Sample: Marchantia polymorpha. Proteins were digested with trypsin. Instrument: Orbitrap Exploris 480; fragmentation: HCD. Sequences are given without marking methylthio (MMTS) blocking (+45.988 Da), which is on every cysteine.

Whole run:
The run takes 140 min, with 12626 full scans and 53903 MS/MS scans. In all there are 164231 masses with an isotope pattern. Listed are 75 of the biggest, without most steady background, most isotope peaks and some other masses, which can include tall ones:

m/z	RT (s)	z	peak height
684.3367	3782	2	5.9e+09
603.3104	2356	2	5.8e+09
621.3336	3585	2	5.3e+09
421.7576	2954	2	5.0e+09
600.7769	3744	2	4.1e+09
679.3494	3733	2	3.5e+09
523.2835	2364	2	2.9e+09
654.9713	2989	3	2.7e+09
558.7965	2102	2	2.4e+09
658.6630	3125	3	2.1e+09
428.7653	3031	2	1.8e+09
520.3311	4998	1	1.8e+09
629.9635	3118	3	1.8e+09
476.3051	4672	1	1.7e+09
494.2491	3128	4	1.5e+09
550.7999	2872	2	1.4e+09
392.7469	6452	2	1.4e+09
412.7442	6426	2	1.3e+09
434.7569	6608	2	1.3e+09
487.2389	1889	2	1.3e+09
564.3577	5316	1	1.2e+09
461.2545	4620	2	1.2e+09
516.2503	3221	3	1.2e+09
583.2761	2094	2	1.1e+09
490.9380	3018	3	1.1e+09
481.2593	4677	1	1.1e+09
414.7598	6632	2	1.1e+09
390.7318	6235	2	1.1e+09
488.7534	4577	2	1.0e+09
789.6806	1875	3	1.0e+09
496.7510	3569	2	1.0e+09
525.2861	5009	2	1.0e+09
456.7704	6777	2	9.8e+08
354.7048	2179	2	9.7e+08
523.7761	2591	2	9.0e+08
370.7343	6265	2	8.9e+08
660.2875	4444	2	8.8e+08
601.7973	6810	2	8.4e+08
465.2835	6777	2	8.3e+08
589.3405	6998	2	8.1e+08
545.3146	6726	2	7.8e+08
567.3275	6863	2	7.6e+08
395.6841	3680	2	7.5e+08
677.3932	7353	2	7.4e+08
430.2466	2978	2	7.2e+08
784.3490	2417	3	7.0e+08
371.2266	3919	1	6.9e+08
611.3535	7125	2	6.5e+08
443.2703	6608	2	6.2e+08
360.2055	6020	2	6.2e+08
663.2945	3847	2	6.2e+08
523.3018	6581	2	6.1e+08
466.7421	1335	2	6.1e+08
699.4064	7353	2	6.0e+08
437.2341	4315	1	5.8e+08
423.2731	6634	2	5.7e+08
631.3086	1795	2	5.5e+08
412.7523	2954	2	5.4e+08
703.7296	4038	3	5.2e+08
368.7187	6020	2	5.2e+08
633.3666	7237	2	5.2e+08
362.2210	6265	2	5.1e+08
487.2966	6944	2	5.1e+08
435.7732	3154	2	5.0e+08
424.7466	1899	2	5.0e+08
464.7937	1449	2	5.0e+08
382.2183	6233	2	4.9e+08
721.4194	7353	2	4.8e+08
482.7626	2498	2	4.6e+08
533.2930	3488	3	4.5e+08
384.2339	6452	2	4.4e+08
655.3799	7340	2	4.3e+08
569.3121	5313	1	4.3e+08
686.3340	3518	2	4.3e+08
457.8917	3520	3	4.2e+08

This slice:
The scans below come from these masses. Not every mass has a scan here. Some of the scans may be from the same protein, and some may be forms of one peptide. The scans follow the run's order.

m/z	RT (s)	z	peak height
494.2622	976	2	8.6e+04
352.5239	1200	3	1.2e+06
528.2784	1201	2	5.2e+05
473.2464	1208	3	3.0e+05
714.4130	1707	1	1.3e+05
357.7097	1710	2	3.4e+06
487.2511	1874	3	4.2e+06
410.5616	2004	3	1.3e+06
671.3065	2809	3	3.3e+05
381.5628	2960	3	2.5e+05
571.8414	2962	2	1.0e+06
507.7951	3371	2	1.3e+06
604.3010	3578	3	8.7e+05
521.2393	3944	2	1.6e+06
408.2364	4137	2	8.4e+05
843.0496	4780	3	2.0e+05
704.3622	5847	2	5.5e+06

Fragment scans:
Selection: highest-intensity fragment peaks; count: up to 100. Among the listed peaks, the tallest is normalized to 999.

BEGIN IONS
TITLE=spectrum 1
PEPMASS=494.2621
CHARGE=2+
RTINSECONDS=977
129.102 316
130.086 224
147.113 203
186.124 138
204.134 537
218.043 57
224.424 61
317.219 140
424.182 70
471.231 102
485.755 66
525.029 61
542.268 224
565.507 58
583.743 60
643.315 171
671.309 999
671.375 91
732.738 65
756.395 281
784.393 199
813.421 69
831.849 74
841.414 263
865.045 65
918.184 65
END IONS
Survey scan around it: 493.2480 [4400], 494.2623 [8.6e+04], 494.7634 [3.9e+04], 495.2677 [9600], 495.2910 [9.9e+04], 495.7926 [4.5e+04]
Peak identities: 147.113 (y1) | 204.134 (y2) | 317.219 (y3) | 471.231 (b5) | 542.268 (b6) | 671.309 (b7) | 784.393 (b8) | 841.414 (b9) | 129.102 (y1-H2O) | 130.086 (y1-NH3) | 186.124 (y2-H2O) | 756.395 (y8-H2O) | 643.315 (a7) | 813.421 (a9) | 485.755 (parent-NH3²⁺)
Top candidate: RGAGEAELGK, 90%
Protein: E1 ubiquitin-activating enzyme (AXG93_421s1070, A0A176VKI0)

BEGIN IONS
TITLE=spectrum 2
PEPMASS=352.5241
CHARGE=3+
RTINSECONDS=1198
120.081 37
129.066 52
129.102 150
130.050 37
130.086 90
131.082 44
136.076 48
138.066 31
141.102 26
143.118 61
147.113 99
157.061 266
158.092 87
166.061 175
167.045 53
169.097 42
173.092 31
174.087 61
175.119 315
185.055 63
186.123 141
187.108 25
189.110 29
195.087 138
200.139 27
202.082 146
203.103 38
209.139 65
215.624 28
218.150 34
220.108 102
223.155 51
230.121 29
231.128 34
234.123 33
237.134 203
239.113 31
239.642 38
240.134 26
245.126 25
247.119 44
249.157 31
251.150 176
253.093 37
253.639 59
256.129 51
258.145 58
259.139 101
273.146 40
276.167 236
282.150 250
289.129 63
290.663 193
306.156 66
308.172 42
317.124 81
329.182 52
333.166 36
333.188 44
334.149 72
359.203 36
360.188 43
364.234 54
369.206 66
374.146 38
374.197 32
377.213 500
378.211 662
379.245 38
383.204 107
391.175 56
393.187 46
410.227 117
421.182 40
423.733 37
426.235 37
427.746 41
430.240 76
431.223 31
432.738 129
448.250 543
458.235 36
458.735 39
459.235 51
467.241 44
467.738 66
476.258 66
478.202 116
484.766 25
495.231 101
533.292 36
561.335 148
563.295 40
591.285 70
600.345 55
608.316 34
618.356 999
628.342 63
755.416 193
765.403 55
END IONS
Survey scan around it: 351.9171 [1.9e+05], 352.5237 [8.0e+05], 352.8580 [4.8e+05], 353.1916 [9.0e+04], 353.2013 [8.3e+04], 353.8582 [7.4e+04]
Peak identities: 175.119 (y1) | 276.167 (y2) | 377.213 (y3) | 189.110 (y3²⁺) | 448.250 (y4) | 561.335 (y5) | 618.356 (y6) | 755.416 (y7) | 378.211 (y7²⁺) | 427.746 (y8²⁺) | 484.766 (y9²⁺) | 202.082 (b2) | 495.231 (b5) | 608.316 (b6) | 158.092 (y1-NH3) | 259.139 (y2-NH3) | 359.203 (y3-H2O) | 360.188 (y3-NH3) | 430.240 (y4-H2O) | 431.223 (y4-NH3) | 215.624 (y4-H2O²⁺) | 600.345 (y6-H2O) | 369.206 (y7-H2O²⁺) | 476.258 (y9-NH3²⁺) | 185.055 (b2-NH3) | 421.182 (b4-NH3) | 478.202 (b5-NH3) | 239.113 (b5-H2O²⁺) | 591.285 (b6-NH3) | 174.087 (a2) | 173.092 (int. AT) | 195.087 (int. HG) | 203.103 (int. TT) | 209.139 (int. VH-CO) | 237.134 (int. VH) | 308.172 (int. HGI)
Top candidate: SNVHGIATTR, 99%
Protein: Ubiquitin-specific protease family C19-related protein (MARPO_YA0007, A0A2R6VWY6)

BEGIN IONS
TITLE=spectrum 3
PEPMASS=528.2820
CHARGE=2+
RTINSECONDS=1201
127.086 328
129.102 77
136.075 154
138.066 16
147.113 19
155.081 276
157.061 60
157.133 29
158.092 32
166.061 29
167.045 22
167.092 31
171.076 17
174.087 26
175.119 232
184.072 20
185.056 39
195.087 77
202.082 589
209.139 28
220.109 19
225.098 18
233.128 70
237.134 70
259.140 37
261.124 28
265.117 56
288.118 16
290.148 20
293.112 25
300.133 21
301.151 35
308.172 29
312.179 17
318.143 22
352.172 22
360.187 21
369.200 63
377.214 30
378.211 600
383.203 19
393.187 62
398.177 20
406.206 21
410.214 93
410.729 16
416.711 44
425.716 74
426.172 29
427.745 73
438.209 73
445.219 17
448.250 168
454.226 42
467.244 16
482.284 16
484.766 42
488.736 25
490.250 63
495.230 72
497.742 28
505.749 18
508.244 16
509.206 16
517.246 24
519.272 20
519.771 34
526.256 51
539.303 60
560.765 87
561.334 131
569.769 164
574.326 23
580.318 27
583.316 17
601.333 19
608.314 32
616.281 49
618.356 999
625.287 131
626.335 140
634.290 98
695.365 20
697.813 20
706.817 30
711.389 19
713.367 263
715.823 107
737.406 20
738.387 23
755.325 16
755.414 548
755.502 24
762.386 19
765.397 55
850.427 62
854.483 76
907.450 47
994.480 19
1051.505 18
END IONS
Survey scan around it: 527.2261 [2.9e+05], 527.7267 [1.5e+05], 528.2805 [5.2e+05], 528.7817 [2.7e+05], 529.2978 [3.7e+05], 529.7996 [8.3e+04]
The same neutral mass as scan 2, at another charge and at about the same time. Shared peaks include that scan's y3, y4, y5, y6, y7, y7²⁺, y8²⁺ and y9²⁺.
Peak identities: 175.119 (y1) | 377.214 (y3) | 448.250 (y4) | 561.334 (y5) | 618.356 (y6) | 755.414 (y7) | 378.211 (y7²⁺) | 854.483 (y8) | 427.745 (y8²⁺) | 484.766 (y9²⁺) | 202.082 (b2) | 301.151 (b3) | 438.209 (b4) | 495.230 (b5) | 608.314 (b6) | 158.092 (y1-NH3) | 259.140 (y2-NH3) | 360.187 (y3-NH3) | 601.333 (y6-NH3) | 737.406 (y7-H2O) | 738.387 (y7-NH3) | 184.072 (b2-H2O) | 185.056 (b2-NH3) | 762.386 (b8-H2O) | 174.087 (a2) | 410.214 (a4) | 580.318 (a6) | 519.272 (parent-H2O²⁺) | 519.771 (parent-NH3²⁺) | 167.092 (int. HG-CO) | 195.087 (int. HG) | 209.139 (int. VH-CO) | 237.134 (int. VH) | 308.172 (int. HGI)
Top candidate: SNVHGIATTR, 99%
Protein: Ubiquitin-specific protease family C19-related protein (MARPO_YA0007, A0A2R6VWY6)

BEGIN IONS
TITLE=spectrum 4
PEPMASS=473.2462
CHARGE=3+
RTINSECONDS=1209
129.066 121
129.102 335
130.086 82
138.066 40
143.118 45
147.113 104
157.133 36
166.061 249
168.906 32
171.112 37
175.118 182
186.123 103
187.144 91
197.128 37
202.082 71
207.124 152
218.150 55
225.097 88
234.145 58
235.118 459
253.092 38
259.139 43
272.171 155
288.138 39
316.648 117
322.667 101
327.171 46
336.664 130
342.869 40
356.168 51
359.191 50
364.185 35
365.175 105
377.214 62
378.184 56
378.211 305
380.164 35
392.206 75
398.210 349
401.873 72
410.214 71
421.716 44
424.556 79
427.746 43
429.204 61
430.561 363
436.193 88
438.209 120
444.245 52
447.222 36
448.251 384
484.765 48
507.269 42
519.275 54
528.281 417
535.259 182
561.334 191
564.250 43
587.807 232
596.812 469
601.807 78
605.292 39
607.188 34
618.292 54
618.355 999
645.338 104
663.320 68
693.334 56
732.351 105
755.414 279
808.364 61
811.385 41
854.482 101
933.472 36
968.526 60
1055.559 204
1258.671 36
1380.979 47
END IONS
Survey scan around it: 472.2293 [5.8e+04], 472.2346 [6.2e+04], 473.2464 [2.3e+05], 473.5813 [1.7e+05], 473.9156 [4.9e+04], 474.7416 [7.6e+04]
Compared with scan 2, this peptide measures about 362.17 Da heavier. The peaks in common include that scan's y3, y4, y5, y6, y7, y7²⁺, y8²⁺ and y9²⁺. Moved by the same mass: that scan's b2 to 564.250 (b6 here).
Peak identities: 175.118 (y1) | 377.214 (y3) | 448.251 (y4) | 561.334 (y5) | 618.355 (y6) | 755.414 (y7) | 378.211 (y7²⁺) | 854.482 (y8) | 427.746 (y8²⁺) | 968.526 (y9) | 484.765 (y9²⁺) | 1055.559 (y10) | 528.281 (y10²⁺) | 596.812 (y11²⁺) | 398.210 (y11³⁺) | 645.338 (y12²⁺) | 430.561 (y12³⁺) | 129.066 (b2) | 564.250 (b6) | 663.320 (b7) | 429.204 (b9²⁺) | 259.139 (y2-NH3) | 519.275 (y10-H2O²⁺) | 587.807 (y11-H2O²⁺) | 143.118 (int. GI-CO) | 171.112 (int. GI) | 202.082 (int. SN) | 207.124 (int. PH-CO) | 225.097 (int. HS) | 235.118 (int. PH) | 436.193 (int. PHSN) | 438.209 (int. HSNV) | 535.259 (int. PHSNV)
Top candidate: GAPHSNVHGIATTR, 99%
Protein: Ubiquitin-specific protease family C19-related protein (MARPO_YA0007, A0A2R6VWY6)

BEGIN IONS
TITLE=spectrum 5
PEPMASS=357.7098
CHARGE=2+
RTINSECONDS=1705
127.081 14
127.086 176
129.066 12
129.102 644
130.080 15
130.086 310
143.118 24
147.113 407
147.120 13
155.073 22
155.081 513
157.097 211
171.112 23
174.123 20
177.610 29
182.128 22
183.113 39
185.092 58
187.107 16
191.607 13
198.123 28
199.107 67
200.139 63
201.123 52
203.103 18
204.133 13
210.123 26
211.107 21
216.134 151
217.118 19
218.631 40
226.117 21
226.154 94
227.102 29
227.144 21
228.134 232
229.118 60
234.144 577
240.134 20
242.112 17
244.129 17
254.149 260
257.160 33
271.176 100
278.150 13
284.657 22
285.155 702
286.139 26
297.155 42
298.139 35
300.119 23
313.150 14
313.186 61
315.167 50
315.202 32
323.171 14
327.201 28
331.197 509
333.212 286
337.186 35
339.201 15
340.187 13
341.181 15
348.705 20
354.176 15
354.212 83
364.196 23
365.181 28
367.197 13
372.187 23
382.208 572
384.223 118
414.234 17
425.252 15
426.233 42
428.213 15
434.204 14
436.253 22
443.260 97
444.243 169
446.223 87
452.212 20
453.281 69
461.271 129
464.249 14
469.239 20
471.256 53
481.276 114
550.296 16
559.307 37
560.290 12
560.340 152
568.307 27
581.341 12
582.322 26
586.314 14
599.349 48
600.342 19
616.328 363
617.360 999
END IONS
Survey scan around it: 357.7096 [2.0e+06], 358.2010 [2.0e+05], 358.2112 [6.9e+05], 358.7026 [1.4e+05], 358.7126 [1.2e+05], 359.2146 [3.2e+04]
Peak identities: 147.113 (y1) | 234.144 (y2) | 333.212 (y3) | 461.271 (y4) | 560.340 (y5) | 617.360 (y6) | 155.081 (b2) | 254.149 (b3) | 382.208 (b4) | 481.276 (b5) | 568.307 (b6) | 129.102 (y1-H2O) | 130.086 (y1-NH3) | 216.134 (y2-H2O) | 217.118 (y2-NH3) | 315.202 (y3-H2O) | 443.260 (y4-H2O) | 444.243 (y4-NH3) | 599.349 (y6-H2O) | 364.196 (b4-H2O) | 365.181 (b4-NH3) | 464.249 (b5-NH3) | 550.296 (b6-H2O) | 127.086 (a2) | 226.154 (a3) | 354.212 (a4) | 453.281 (a5) | 348.705 (parent-H2O²⁺) | 157.097 (int. GV) | 187.107 (int. VS) | 200.139 (int. VQ-CO) | 228.134 (int. VQ) | 285.155 (int. GVQ) | 297.155 (int. QVS-H2O) | 315.167 (int. QVS) | 327.201 (int. VQV) | 384.223 (int. GVQV) | 414.234 (int. VQVS)
Top candidate: PGVQVSK, 99%
Protein: Ubiquitin-specific protease family C19-related protein (MARPO_YA0007, A0A2R6VWY6)

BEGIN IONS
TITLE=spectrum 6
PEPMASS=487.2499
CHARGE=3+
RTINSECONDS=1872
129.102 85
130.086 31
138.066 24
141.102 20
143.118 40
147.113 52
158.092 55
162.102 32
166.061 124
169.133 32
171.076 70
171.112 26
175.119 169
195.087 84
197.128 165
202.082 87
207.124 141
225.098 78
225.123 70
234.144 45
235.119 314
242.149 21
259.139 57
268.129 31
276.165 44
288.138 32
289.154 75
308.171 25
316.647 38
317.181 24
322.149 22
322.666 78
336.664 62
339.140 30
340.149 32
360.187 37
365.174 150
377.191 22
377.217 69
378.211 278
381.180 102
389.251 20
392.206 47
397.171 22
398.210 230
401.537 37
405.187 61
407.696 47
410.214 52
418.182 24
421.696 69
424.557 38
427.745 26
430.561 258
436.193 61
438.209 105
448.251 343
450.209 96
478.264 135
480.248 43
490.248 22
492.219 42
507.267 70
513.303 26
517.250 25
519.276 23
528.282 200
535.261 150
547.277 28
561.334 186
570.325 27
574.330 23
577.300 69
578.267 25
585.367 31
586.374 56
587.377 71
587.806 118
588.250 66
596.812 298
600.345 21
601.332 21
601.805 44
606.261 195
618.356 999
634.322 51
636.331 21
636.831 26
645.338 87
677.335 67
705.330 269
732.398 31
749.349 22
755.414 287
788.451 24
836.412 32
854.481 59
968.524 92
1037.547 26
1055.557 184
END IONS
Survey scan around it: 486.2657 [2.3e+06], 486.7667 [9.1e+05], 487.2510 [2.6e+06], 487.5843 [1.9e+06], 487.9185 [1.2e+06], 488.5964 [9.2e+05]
Compared with scan 4, the neutral mass is about 42.01 Da heavier. Recurring here: scan 4's y8²⁺, y9, y10, y10²⁺, y11²⁺, y11³⁺, y12²⁺ and y12³⁺. Shifted by that mass, divided by the ion's charge: that scan's b2 to 171.076, b6 to 606.261, b7 to 705.330, b9²⁺ to 450.209.
Peak identities: 175.119 (y1) | 276.165 (y2) | 377.217 (y3) | 448.251 (y4) | 561.334 (y5) | 618.356 (y6) | 755.414 (y7) | 378.211 (y7²⁺) | 854.481 (y8) | 427.745 (y8²⁺) | 968.524 (y9) | 1055.557 (y10) | 528.282 (y10²⁺) | 596.812 (y11²⁺) | 398.210 (y11³⁺) | 645.338 (y12²⁺) | 430.561 (y12³⁺) | 171.076 (b2) | 268.129 (b3) | 405.187 (b4) | 492.219 (b5) | 606.261 (b6) | 705.330 (b7) | 421.696 (b8²⁺) | 450.209 (b9²⁺) | 158.092 (y1-NH3) | 259.139 (y2-NH3) | 360.187 (y3-NH3) | 600.345 (y6-H2O) | 601.332 (y6-NH3) | 1037.547 (y10-H2O) | 519.276 (y10-H2O²⁺) | 587.806 (y11-H2O²⁺) | 636.331 (y12-H2O²⁺) | 588.250 (b6-H2O) | 377.191 (a4) | 578.267 (a6) | 677.335 (a7) | 143.118 (int. GI-CO) | 171.112 (int. GI) | 195.087 (int. HG) | 202.082 (int. SN) | 207.124 (int. PH-CO) | 225.098 (int. HS) | 235.119 (int. PH) | 242.149 (int. GIA) | 308.171 (int. HGI) | 322.149 (int. PHS) | 339.140 (int. HSN) | 436.193 (int. PHSN) | 438.209 (int. HSNV) | 535.261 (int. PHSNV) | 636.831 (y12-H2O²⁺+i)
Top candidate: [Acetyl]-GAPHSNVHGIATTR, 99%
Protein: Ubiquitin-specific protease family C19-related protein (MARPO_YA0007, A0A2R6VWY6)

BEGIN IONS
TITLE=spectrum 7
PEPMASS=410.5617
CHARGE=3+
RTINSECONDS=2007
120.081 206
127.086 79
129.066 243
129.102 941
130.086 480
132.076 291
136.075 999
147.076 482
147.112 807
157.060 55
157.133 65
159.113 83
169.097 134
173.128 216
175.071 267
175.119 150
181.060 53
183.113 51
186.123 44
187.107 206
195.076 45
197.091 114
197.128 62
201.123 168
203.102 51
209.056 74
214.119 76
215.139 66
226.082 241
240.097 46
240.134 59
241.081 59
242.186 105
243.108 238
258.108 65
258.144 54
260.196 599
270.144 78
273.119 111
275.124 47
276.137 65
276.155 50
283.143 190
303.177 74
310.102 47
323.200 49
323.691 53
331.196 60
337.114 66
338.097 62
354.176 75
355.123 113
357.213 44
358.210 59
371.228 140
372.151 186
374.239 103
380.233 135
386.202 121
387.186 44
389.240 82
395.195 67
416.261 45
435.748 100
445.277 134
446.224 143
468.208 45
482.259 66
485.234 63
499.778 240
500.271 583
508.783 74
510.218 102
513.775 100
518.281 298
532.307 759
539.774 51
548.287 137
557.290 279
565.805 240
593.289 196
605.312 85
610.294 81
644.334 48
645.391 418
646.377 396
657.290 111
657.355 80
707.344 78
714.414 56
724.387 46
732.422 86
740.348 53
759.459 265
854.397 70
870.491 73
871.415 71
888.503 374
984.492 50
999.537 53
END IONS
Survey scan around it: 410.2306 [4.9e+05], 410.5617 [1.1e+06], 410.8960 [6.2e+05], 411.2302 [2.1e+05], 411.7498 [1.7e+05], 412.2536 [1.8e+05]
Peak identities: 147.112 (y1) | 260.196 (y2) | 389.240 (y3) | 518.281 (y4) | 646.377 (y5) | 323.691 (y5²⁺) | 759.459 (y6) | 380.233 (y6²⁺) | 888.503 (y7) | 508.783 (y8²⁺) | 565.805 (y9²⁺) | 214.119 (b2) | 129.102 (y1-H2O) | 130.086 (y1-NH3) | 242.186 (y2-H2O) | 371.228 (y3-H2O) | 500.271 (y4-H2O) | 870.491 (y7-H2O) | 435.748 (y7-H2O²⁺) | 999.537 (y8-NH3) | 499.778 (y8-H2O²⁺) | 557.290 (y9-NH3²⁺) | 197.091 (b2-NH3) | 186.123 (a2) | 372.151 (int. NQE) | 387.186 (int. KEE) | 485.234 (int. NQEI)
Top candidate: VNQEIKEELK, 99%
Protein: Uncharacterized protein (AXG93_3061s1050, A0A176WMU9)

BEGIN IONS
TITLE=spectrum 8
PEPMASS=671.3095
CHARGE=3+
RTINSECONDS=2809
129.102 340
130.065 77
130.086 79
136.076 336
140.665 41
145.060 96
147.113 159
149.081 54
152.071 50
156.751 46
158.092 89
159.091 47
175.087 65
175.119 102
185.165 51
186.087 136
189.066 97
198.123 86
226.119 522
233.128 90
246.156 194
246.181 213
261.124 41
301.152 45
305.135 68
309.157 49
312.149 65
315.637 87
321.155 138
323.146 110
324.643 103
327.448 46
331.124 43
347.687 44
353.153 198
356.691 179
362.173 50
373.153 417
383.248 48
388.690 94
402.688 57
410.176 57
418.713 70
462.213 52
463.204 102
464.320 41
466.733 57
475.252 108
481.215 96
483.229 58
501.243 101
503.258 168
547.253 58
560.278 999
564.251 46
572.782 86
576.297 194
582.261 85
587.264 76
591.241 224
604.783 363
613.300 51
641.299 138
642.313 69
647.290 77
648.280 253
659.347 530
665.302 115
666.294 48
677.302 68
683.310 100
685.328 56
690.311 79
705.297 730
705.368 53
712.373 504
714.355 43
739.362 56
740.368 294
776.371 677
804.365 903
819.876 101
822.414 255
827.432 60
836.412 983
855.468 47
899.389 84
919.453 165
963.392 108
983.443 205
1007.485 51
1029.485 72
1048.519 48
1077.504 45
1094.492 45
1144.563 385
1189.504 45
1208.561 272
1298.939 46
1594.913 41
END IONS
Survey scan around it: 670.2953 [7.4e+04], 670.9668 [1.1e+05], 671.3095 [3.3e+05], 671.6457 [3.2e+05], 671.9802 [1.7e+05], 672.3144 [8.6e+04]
Peak identities: 147.113 (y1) | 246.181 (y2) | 475.252 (y5) | 576.297 (y6) | 739.362 (y7) | 836.412 (y8) | 418.713 (y8²⁺) | 983.443 (y9) | 1208.561 (y11) | 604.783 (y11²⁺) | 501.243 (b5) | 648.280 (b6) | 324.643 (b6²⁺) | 705.297 (b7) | 353.153 (b7²⁺) | 804.365 (b8) | 402.688 (b8²⁺) | 1029.485 (b10) | 129.102 (y1-H2O) | 130.086 (y1-NH3) | 919.453 (y9-CH4SO) | 1094.492 (y10-NH3) | 547.253 (y10-H2O²⁺) | 1144.563 (y11-CH4SO) | 572.782 (y11-CH4SO²⁺) | 483.229 (b5-H2O) | 315.637 (b6-H2O²⁺) | 641.299 (b7-CH4SO) | 740.368 (b8-CH4SO) | 677.302 (a7) | 776.371 (a8) | 665.302 (parent-H2O³⁺) | 331.124 (int. TGGD) | 362.173 (int. PYT) | 373.153 (int. PQM[Oxidation]) | 591.241 (int. PYTGGD) | 136.076 (immonium Y)
Top candidate: DRGATM[Oxidation]GVPQM[Oxidation]PYTGGDVK, 99%
Protein: Ubiquitin-specific protease family C19-related protein (MARPO_YA0007, A0A2R6VWY6)

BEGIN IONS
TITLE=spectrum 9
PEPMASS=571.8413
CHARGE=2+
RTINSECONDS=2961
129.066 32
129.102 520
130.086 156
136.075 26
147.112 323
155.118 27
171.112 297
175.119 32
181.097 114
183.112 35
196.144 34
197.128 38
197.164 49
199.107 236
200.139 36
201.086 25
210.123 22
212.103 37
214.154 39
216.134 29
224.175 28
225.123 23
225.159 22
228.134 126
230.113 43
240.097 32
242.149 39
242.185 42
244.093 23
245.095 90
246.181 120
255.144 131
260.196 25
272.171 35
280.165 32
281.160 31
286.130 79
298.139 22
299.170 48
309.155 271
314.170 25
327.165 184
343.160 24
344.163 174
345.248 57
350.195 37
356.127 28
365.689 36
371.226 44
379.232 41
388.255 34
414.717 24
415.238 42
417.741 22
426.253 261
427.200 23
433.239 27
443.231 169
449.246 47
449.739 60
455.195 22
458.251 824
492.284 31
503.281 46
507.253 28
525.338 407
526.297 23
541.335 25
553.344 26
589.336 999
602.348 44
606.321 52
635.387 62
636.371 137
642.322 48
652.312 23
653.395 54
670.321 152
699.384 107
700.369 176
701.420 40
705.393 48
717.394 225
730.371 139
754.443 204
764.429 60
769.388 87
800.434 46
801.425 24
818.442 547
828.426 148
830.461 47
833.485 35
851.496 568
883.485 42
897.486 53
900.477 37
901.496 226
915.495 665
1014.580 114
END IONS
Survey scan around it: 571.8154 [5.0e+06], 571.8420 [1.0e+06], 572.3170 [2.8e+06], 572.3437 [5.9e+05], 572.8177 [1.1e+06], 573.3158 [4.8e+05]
Peak identities: 147.112 (y1) | 260.196 (y2) | 388.255 (y3) | 503.281 (y4) | 602.348 (y5) | 701.420 (y6) | 830.461 (y7) | 901.496 (y8) | 1014.580 (y9) | 242.185 (b2) | 541.335 (b5) | 883.485 (b8) | 129.102 (y1-H2O) | 130.086 (y1-NH3) | 371.226 (y3-NH3) | 224.175 (b2-H2O) | 225.159 (b2-NH3) | 433.239 (b8-H2O²⁺)
Top candidate: KLAEVVDQIK, 90%
Protein: E1 ubiquitin-activating enzyme (AXG93_421s1070, A0A176VKI0)

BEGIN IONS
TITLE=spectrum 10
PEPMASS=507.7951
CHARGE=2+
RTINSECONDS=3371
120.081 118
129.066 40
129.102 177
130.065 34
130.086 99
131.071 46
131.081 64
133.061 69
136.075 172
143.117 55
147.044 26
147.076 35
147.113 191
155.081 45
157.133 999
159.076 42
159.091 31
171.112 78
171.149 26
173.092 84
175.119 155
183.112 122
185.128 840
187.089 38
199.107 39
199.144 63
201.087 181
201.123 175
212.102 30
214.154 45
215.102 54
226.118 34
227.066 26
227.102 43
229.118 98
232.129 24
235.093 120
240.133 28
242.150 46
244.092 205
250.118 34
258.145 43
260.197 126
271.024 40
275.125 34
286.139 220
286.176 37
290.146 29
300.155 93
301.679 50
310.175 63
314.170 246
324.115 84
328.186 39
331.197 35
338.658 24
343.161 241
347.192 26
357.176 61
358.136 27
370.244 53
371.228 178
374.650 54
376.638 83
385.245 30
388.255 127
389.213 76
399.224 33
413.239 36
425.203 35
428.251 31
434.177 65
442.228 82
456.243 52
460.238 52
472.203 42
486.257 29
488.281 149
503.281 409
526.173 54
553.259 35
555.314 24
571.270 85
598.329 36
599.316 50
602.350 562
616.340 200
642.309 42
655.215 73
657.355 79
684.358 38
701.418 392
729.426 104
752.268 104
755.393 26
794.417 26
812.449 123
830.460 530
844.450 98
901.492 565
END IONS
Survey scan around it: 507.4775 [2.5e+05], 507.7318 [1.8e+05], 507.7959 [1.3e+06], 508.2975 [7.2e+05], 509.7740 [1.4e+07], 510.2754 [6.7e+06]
Compared with scan 9, this peptide measures about 128.09 Da lighter. The peaks in common include scan 9's y1, y2, y3, y4, y5, y6, y7 and y8. Shifted by that mass: that scan's b5 to 413.239 (b4 here), b8 to 755.393 (b7 here).
Peak identities: 147.113 (y1) | 260.197 (y2) | 388.255 (y3) | 503.281 (y4) | 602.350 (y5) | 301.679 (y5²⁺) | 701.418 (y6) | 830.460 (y7) | 901.492 (y8) | 185.128 (b2) | 314.170 (b3) | 413.239 (b4) | 755.393 (b7) | 129.102 (y1-H2O) | 130.086 (y1-NH3) | 370.244 (y3-H2O) | 371.228 (y3-NH3) | 486.257 (y4-NH3) | 812.449 (y7-H2O) | 157.133 (a2) | 286.176 (a3) | 385.245 (a4) | 171.149 (int. VV-CO) | 173.092 (int. AE-CO) | 199.144 (int. VV) | 201.087 (int. AE) | 201.123 (int. EV-CO) | 214.154 (int. QI-CO) | 215.102 (int. VD) | 229.118 (int. EV) | 242.150 (int. QI) | 244.092 (int. DQ) | 300.155 (int. AEV) | 310.175 (int. EVV-H2O) | 328.186 (int. EVV) | 343.161 (int. VDQ) | 357.176 (int. DQI) | 399.224 (int. AEVV) | 442.228 (int. VVDQ) | 456.243 (int. VDQI)
Top candidate: LAEVVDQIK, 99%
Protein: E1 ubiquitin-activating enzyme (AXG93_421s1070, A0A176VKI0)

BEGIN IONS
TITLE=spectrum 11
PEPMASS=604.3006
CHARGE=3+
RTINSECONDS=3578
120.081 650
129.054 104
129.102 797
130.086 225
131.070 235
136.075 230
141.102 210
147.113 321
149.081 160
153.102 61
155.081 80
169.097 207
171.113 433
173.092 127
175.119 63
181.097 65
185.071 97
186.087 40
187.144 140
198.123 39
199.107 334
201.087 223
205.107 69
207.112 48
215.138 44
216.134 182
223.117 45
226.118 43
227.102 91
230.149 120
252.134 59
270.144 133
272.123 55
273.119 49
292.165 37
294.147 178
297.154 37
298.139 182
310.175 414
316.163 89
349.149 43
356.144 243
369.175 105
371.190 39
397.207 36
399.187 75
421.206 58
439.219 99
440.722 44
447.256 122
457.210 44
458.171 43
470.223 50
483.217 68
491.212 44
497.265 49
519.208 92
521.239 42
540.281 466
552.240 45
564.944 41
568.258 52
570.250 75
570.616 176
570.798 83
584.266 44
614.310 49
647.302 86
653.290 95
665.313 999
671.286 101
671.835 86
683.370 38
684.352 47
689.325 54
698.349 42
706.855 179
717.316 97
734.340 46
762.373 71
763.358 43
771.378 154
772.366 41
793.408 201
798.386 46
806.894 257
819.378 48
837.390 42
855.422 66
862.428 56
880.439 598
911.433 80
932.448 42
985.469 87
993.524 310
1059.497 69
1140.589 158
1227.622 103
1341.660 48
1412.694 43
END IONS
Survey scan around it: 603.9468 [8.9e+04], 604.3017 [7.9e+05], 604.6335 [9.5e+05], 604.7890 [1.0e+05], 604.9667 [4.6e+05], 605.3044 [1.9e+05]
Peak identities: 147.113 (y1) | 310.175 (y2) | 439.219 (y3) | 568.258 (y4) | 665.313 (y5) | 793.408 (y6) | 397.207 (y6²⁺) | 880.439 (y7) | 440.722 (y7²⁺) | 993.524 (y8) | 497.265 (y8²⁺) | 1140.589 (y9) | 570.798 (y9²⁺) | 1227.622 (y10) | 614.310 (y10²⁺) | 1341.660 (y11) | 1412.694 (y12) | 706.855 (y12²⁺) | 771.378 (y13²⁺) | 806.894 (y14²⁺) | 855.422 (y15²⁺) | 570.616 (y15³⁺) | 199.107 (b2) | 270.144 (b3) | 399.187 (b4) | 470.223 (b5) | 584.266 (b6) | 129.102 (y1-H2O) | 130.086 (y1-NH3) | 292.165 (y2-H2O) | 421.206 (y3-H2O) | 647.302 (y5-H2O) | 862.428 (y7-H2O) | 762.373 (y13-H2O²⁺) | 798.386 (y14-NH3²⁺) | 181.097 (b2-H2O) | 252.134 (b3-H2O) | 653.290 (b7-H2O) | 171.113 (a2) | 371.190 (a4) | 141.102 (int. PA-CO) | 169.097 (int. PA) | 173.092 (int. AE-CO) | 186.087 (int. AN) | 198.123 (int. SK-H2O) | 201.087 (int. AE) | 216.134 (int. SK) | 227.102 (int. PE) | 272.123 (int. AEA) | 273.119 (int. ANS) | 298.139 (int. PAE) | 349.149 (int. NSF) | 356.144 (int. PEE) | 369.175 (int. PAEA) | 483.217 (int. PAEAN) | 519.208 (int. PEEY) | 570.250 (int. PAEANS) | 120.081 (immonium F) | 136.075 (immonium Y)
Top candidate: TPAEANSFLSKPEEYK, 99%
Protein: E1 ubiquitin-activating enzyme (AXG93_421s1070, A0A176VKI0)

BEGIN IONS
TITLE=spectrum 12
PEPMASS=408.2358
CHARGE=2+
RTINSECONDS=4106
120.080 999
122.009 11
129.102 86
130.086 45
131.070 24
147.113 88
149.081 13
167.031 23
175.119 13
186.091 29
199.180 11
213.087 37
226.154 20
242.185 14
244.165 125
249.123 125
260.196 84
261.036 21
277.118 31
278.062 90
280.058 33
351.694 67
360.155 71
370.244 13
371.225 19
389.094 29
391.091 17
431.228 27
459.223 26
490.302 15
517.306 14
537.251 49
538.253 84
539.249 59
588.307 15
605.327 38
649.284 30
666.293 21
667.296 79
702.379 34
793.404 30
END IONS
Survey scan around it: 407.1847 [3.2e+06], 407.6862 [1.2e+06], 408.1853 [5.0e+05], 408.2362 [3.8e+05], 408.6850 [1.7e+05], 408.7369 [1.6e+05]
Peak identities: 147.113 (y1) | 244.165 (y2) | 490.302 (y4) | 605.327 (y5) | 702.379 (y6) | 351.694 (y6²⁺) | 129.102 (y1-H2O) | 130.086 (y1-NH3) | 226.154 (y2-H2O) | 588.307 (y5-NH3) | 213.087 (int. PD) | 360.155 (int. PDF) | 459.223 (int. PDFV) | 120.080 (immonium F)
Top candidate: LPDFVPK, 85%
Protein: E1 ubiquitin-activating enzyme (AXG93_421s1070, A0A176VKI0)

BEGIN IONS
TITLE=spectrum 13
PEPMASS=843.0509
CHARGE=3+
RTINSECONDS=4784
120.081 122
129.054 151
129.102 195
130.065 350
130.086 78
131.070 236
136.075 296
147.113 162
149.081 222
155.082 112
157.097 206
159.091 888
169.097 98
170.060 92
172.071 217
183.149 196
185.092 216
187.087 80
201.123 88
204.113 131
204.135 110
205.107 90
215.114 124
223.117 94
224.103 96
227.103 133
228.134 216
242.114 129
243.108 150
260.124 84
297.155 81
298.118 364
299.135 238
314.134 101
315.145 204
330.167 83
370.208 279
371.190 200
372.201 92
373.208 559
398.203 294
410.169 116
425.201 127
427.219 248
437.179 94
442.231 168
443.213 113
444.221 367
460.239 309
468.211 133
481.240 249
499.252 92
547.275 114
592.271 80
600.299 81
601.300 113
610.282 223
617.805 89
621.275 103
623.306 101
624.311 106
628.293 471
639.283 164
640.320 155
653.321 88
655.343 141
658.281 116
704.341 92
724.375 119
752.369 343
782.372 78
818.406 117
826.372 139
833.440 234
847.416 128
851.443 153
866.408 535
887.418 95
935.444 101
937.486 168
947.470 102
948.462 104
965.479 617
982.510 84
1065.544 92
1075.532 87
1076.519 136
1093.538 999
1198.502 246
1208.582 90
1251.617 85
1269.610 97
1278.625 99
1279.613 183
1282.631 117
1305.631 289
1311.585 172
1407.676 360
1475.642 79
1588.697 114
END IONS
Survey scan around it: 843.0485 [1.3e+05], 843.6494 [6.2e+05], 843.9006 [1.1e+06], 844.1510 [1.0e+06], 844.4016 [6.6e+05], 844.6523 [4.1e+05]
Peak identities: 147.113 (y1) | 204.135 (y2) | 601.300 (y5) | 1198.502 (y10) | 1311.585 (y11) | 1588.697 (y13) | 935.444 (y16²⁺) | 185.092 (b2) | 658.281 (b8) | 826.372 (b10) | 129.102 (y1-H2O) | 130.086 (y1-NH3) | 425.201 (y7-H2O²⁺) | 157.097 (a2) | 120.081 (immonium F) | 136.075 (immonium Y)
Top candidate: PSSGGGNTPAINYLSDEHEYSFGK, 90%
Protein: Ubiquitin-specific protease family C19-related protein (MARPO_YA0007, A0A2R6VWY6)

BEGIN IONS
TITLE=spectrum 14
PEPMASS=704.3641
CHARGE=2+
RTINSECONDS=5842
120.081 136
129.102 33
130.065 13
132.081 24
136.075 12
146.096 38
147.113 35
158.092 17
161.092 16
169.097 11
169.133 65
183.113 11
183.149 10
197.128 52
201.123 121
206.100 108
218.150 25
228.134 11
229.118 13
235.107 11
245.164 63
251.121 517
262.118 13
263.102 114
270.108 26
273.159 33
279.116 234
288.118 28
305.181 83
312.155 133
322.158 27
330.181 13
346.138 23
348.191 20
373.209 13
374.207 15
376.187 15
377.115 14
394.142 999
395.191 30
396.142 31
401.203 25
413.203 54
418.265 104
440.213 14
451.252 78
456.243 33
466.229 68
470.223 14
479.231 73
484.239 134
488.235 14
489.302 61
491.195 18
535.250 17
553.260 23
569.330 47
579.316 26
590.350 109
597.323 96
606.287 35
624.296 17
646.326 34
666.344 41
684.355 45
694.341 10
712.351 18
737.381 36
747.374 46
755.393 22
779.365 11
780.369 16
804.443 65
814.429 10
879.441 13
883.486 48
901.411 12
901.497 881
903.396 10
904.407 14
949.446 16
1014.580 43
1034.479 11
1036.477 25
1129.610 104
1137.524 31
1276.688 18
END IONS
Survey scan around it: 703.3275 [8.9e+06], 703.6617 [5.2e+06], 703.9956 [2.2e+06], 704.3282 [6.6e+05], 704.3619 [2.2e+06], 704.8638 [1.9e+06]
Peak identities: 147.113 (y1) | 218.150 (y2) | 305.181 (y3) | 418.265 (y4) | 489.302 (y5) | 590.350 (y6) | 804.443 (y8) | 901.497 (y9) | 451.252 (y9²⁺) | 1014.580 (y10) | 1129.610 (y11) | 279.116 (b2) | 394.142 (b3) | 129.102 (y1-H2O) | 201.123 (y2-NH3) | 883.486 (y9-H2O) | 901.411 (b8-H2O) | 251.121 (a2) | 169.133 (int. PV-CO) | 197.128 (int. PV) | 229.118 (int. DI) | 235.107 (int. FD-CO) | 263.102 (int. FD) | 270.108 (int. DTA-H2O) | 288.118 (int. DTA) | 312.155 (int. PVD) | 373.209 (int. TALS) | 376.187 (int. FDI) | 401.203 (int. DTAL) | 413.203 (int. PVDT) | 484.239 (int. PVDTA) | 597.323 (int. PVDTAL) | 120.081 (immonium F)
Top candidate: MFDIPVDTALSAK, 99%
Protein: Ubiquitin-specific protease family C19-related protein (MARPO_YA0007, A0A2R6VWY6)

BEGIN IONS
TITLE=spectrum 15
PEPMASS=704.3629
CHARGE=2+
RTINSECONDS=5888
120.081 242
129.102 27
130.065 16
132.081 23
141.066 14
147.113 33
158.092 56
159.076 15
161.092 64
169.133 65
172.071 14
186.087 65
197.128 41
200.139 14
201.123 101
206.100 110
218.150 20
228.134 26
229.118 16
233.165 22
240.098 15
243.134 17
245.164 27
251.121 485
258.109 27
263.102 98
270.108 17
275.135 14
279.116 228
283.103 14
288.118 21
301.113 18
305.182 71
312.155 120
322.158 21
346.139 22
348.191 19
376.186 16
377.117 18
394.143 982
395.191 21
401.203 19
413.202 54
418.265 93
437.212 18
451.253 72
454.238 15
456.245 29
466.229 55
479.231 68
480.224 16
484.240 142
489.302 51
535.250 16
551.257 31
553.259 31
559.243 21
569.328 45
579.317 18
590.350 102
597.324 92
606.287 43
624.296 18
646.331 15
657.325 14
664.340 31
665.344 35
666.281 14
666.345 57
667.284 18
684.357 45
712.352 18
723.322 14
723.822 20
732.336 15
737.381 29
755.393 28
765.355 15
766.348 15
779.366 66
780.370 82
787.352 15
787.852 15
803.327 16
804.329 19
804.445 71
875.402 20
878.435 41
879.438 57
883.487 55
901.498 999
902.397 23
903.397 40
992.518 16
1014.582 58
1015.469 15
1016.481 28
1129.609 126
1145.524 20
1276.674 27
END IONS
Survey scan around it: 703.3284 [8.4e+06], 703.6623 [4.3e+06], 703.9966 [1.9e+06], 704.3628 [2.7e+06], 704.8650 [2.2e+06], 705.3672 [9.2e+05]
Same precursor as scan 14. The peaks in common include scan 14's y4, y5, y6, y8, y9, y9²⁺, y10 and y11.
Peak identities: 147.113 (y1) | 218.150 (y2) | 305.182 (y3) | 418.265 (y4) | 489.302 (y5) | 590.350 (y6) | 804.445 (y8) | 901.498 (y9) | 451.253 (y9²⁺) | 1014.582 (y10) | 1129.609 (y11) | 1276.674 (y12) | 279.116 (b2) | 394.143 (b3) | 129.102 (y1-H2O) | 200.139 (y2-H2O) | 201.123 (y2-NH3) | 883.487 (y9-H2O) | 251.121 (a2) | 141.066 (int. SA-H2O) | 159.076 (int. SA) | 169.133 (int. PV-CO) | 197.128 (int. PV) | 229.118 (int. DI) | 263.102 (int. FD) | 270.108 (int. DTA-H2O) | 288.118 (int. DTA) | 312.155 (int. PVD) | 376.186 (int. FDI) | 401.203 (int. DTAL) | 413.202 (int. PVDT) | 484.240 (int. PVDTA) | 597.324 (int. PVDTAL) | 120.081 (immonium F)
Top candidate: MFDIPVDTALSAK, 99%
Protein: Ubiquitin-specific protease family C19-related protein (MARPO_YA0007, A0A2R6VWY6)

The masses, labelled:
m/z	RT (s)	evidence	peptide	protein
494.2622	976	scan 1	RGAGEAELGK	E1 ubiquitin-activating enzyme (A0A176VKI0)
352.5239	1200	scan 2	SNVHGIATTR	Ubiquitin-specific protease family C19-related protein (A0A2R6VWY6)
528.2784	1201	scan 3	SNVHGIATTR	Ubiquitin-specific protease family C19-related protein (A0A2R6VWY6)
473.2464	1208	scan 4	GAPHSNVHGIATTR	Ubiquitin-specific protease family C19-related protein (A0A2R6VWY6)
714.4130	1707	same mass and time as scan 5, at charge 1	PGVQVSK	Ubiquitin-specific protease family C19-related protein (A0A2R6VWY6)
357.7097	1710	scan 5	PGVQVSK	Ubiquitin-specific protease family C19-related protein (A0A2R6VWY6)
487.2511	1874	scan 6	[Acetyl]-GAPHSNVHGIATTR	Ubiquitin-specific protease family C19-related protein (A0A2R6VWY6)
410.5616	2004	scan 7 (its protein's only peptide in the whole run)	VNQEIKEELK	Uncharacterized protein (A0A176WMU9) (rests on one peptide)
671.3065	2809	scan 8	DRGATM[Oxidation]GVPQM[Oxidation]PYTGGDVK	Ubiquitin-specific protease family C19-related protein (A0A2R6VWY6)
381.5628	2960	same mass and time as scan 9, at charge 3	KLAEVVDQIK	E1 ubiquitin-activating enzyme (A0A176VKI0)
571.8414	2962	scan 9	KLAEVVDQIK	E1 ubiquitin-activating enzyme (A0A176VKI0)
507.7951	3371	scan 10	LAEVVDQIK	E1 ubiquitin-activating enzyme (A0A176VKI0)
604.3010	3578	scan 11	TPAEANSFLSKPEEYK	E1 ubiquitin-activating enzyme (A0A176VKI0)
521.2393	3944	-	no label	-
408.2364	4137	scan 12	LPDFVPK	E1 ubiquitin-activating enzyme (A0A176VKI0)
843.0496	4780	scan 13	PSSGGGNTPAINYLSDEHEYSFGK	Ubiquitin-specific protease family C19-related protein (A0A2R6VWY6)
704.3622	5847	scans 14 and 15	MFDIPVDTALSAK	Ubiquitin-specific protease family C19-related protein (A0A2R6VWY6)

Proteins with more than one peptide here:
- Scans 1, 9, 10, 11 and 12: 5 peptides of E1 ubiquitin-activating enzyme (AXG93_421s1070, A0A176VKI0). These scans cover residues 6-15, 659-674 and 790-806 of its 1055 residues.
- Scans 2, 3, 4, 5, 6, 8, 13, 14 and 15: 6 peptides of Ubiquitin-specific protease family C19-related protein (MARPO_YA0007, A0A2R6VWY6). These scans cover residues 2-15, 36-54, 62-74, 128-134 and 241-264 of its 534 residues.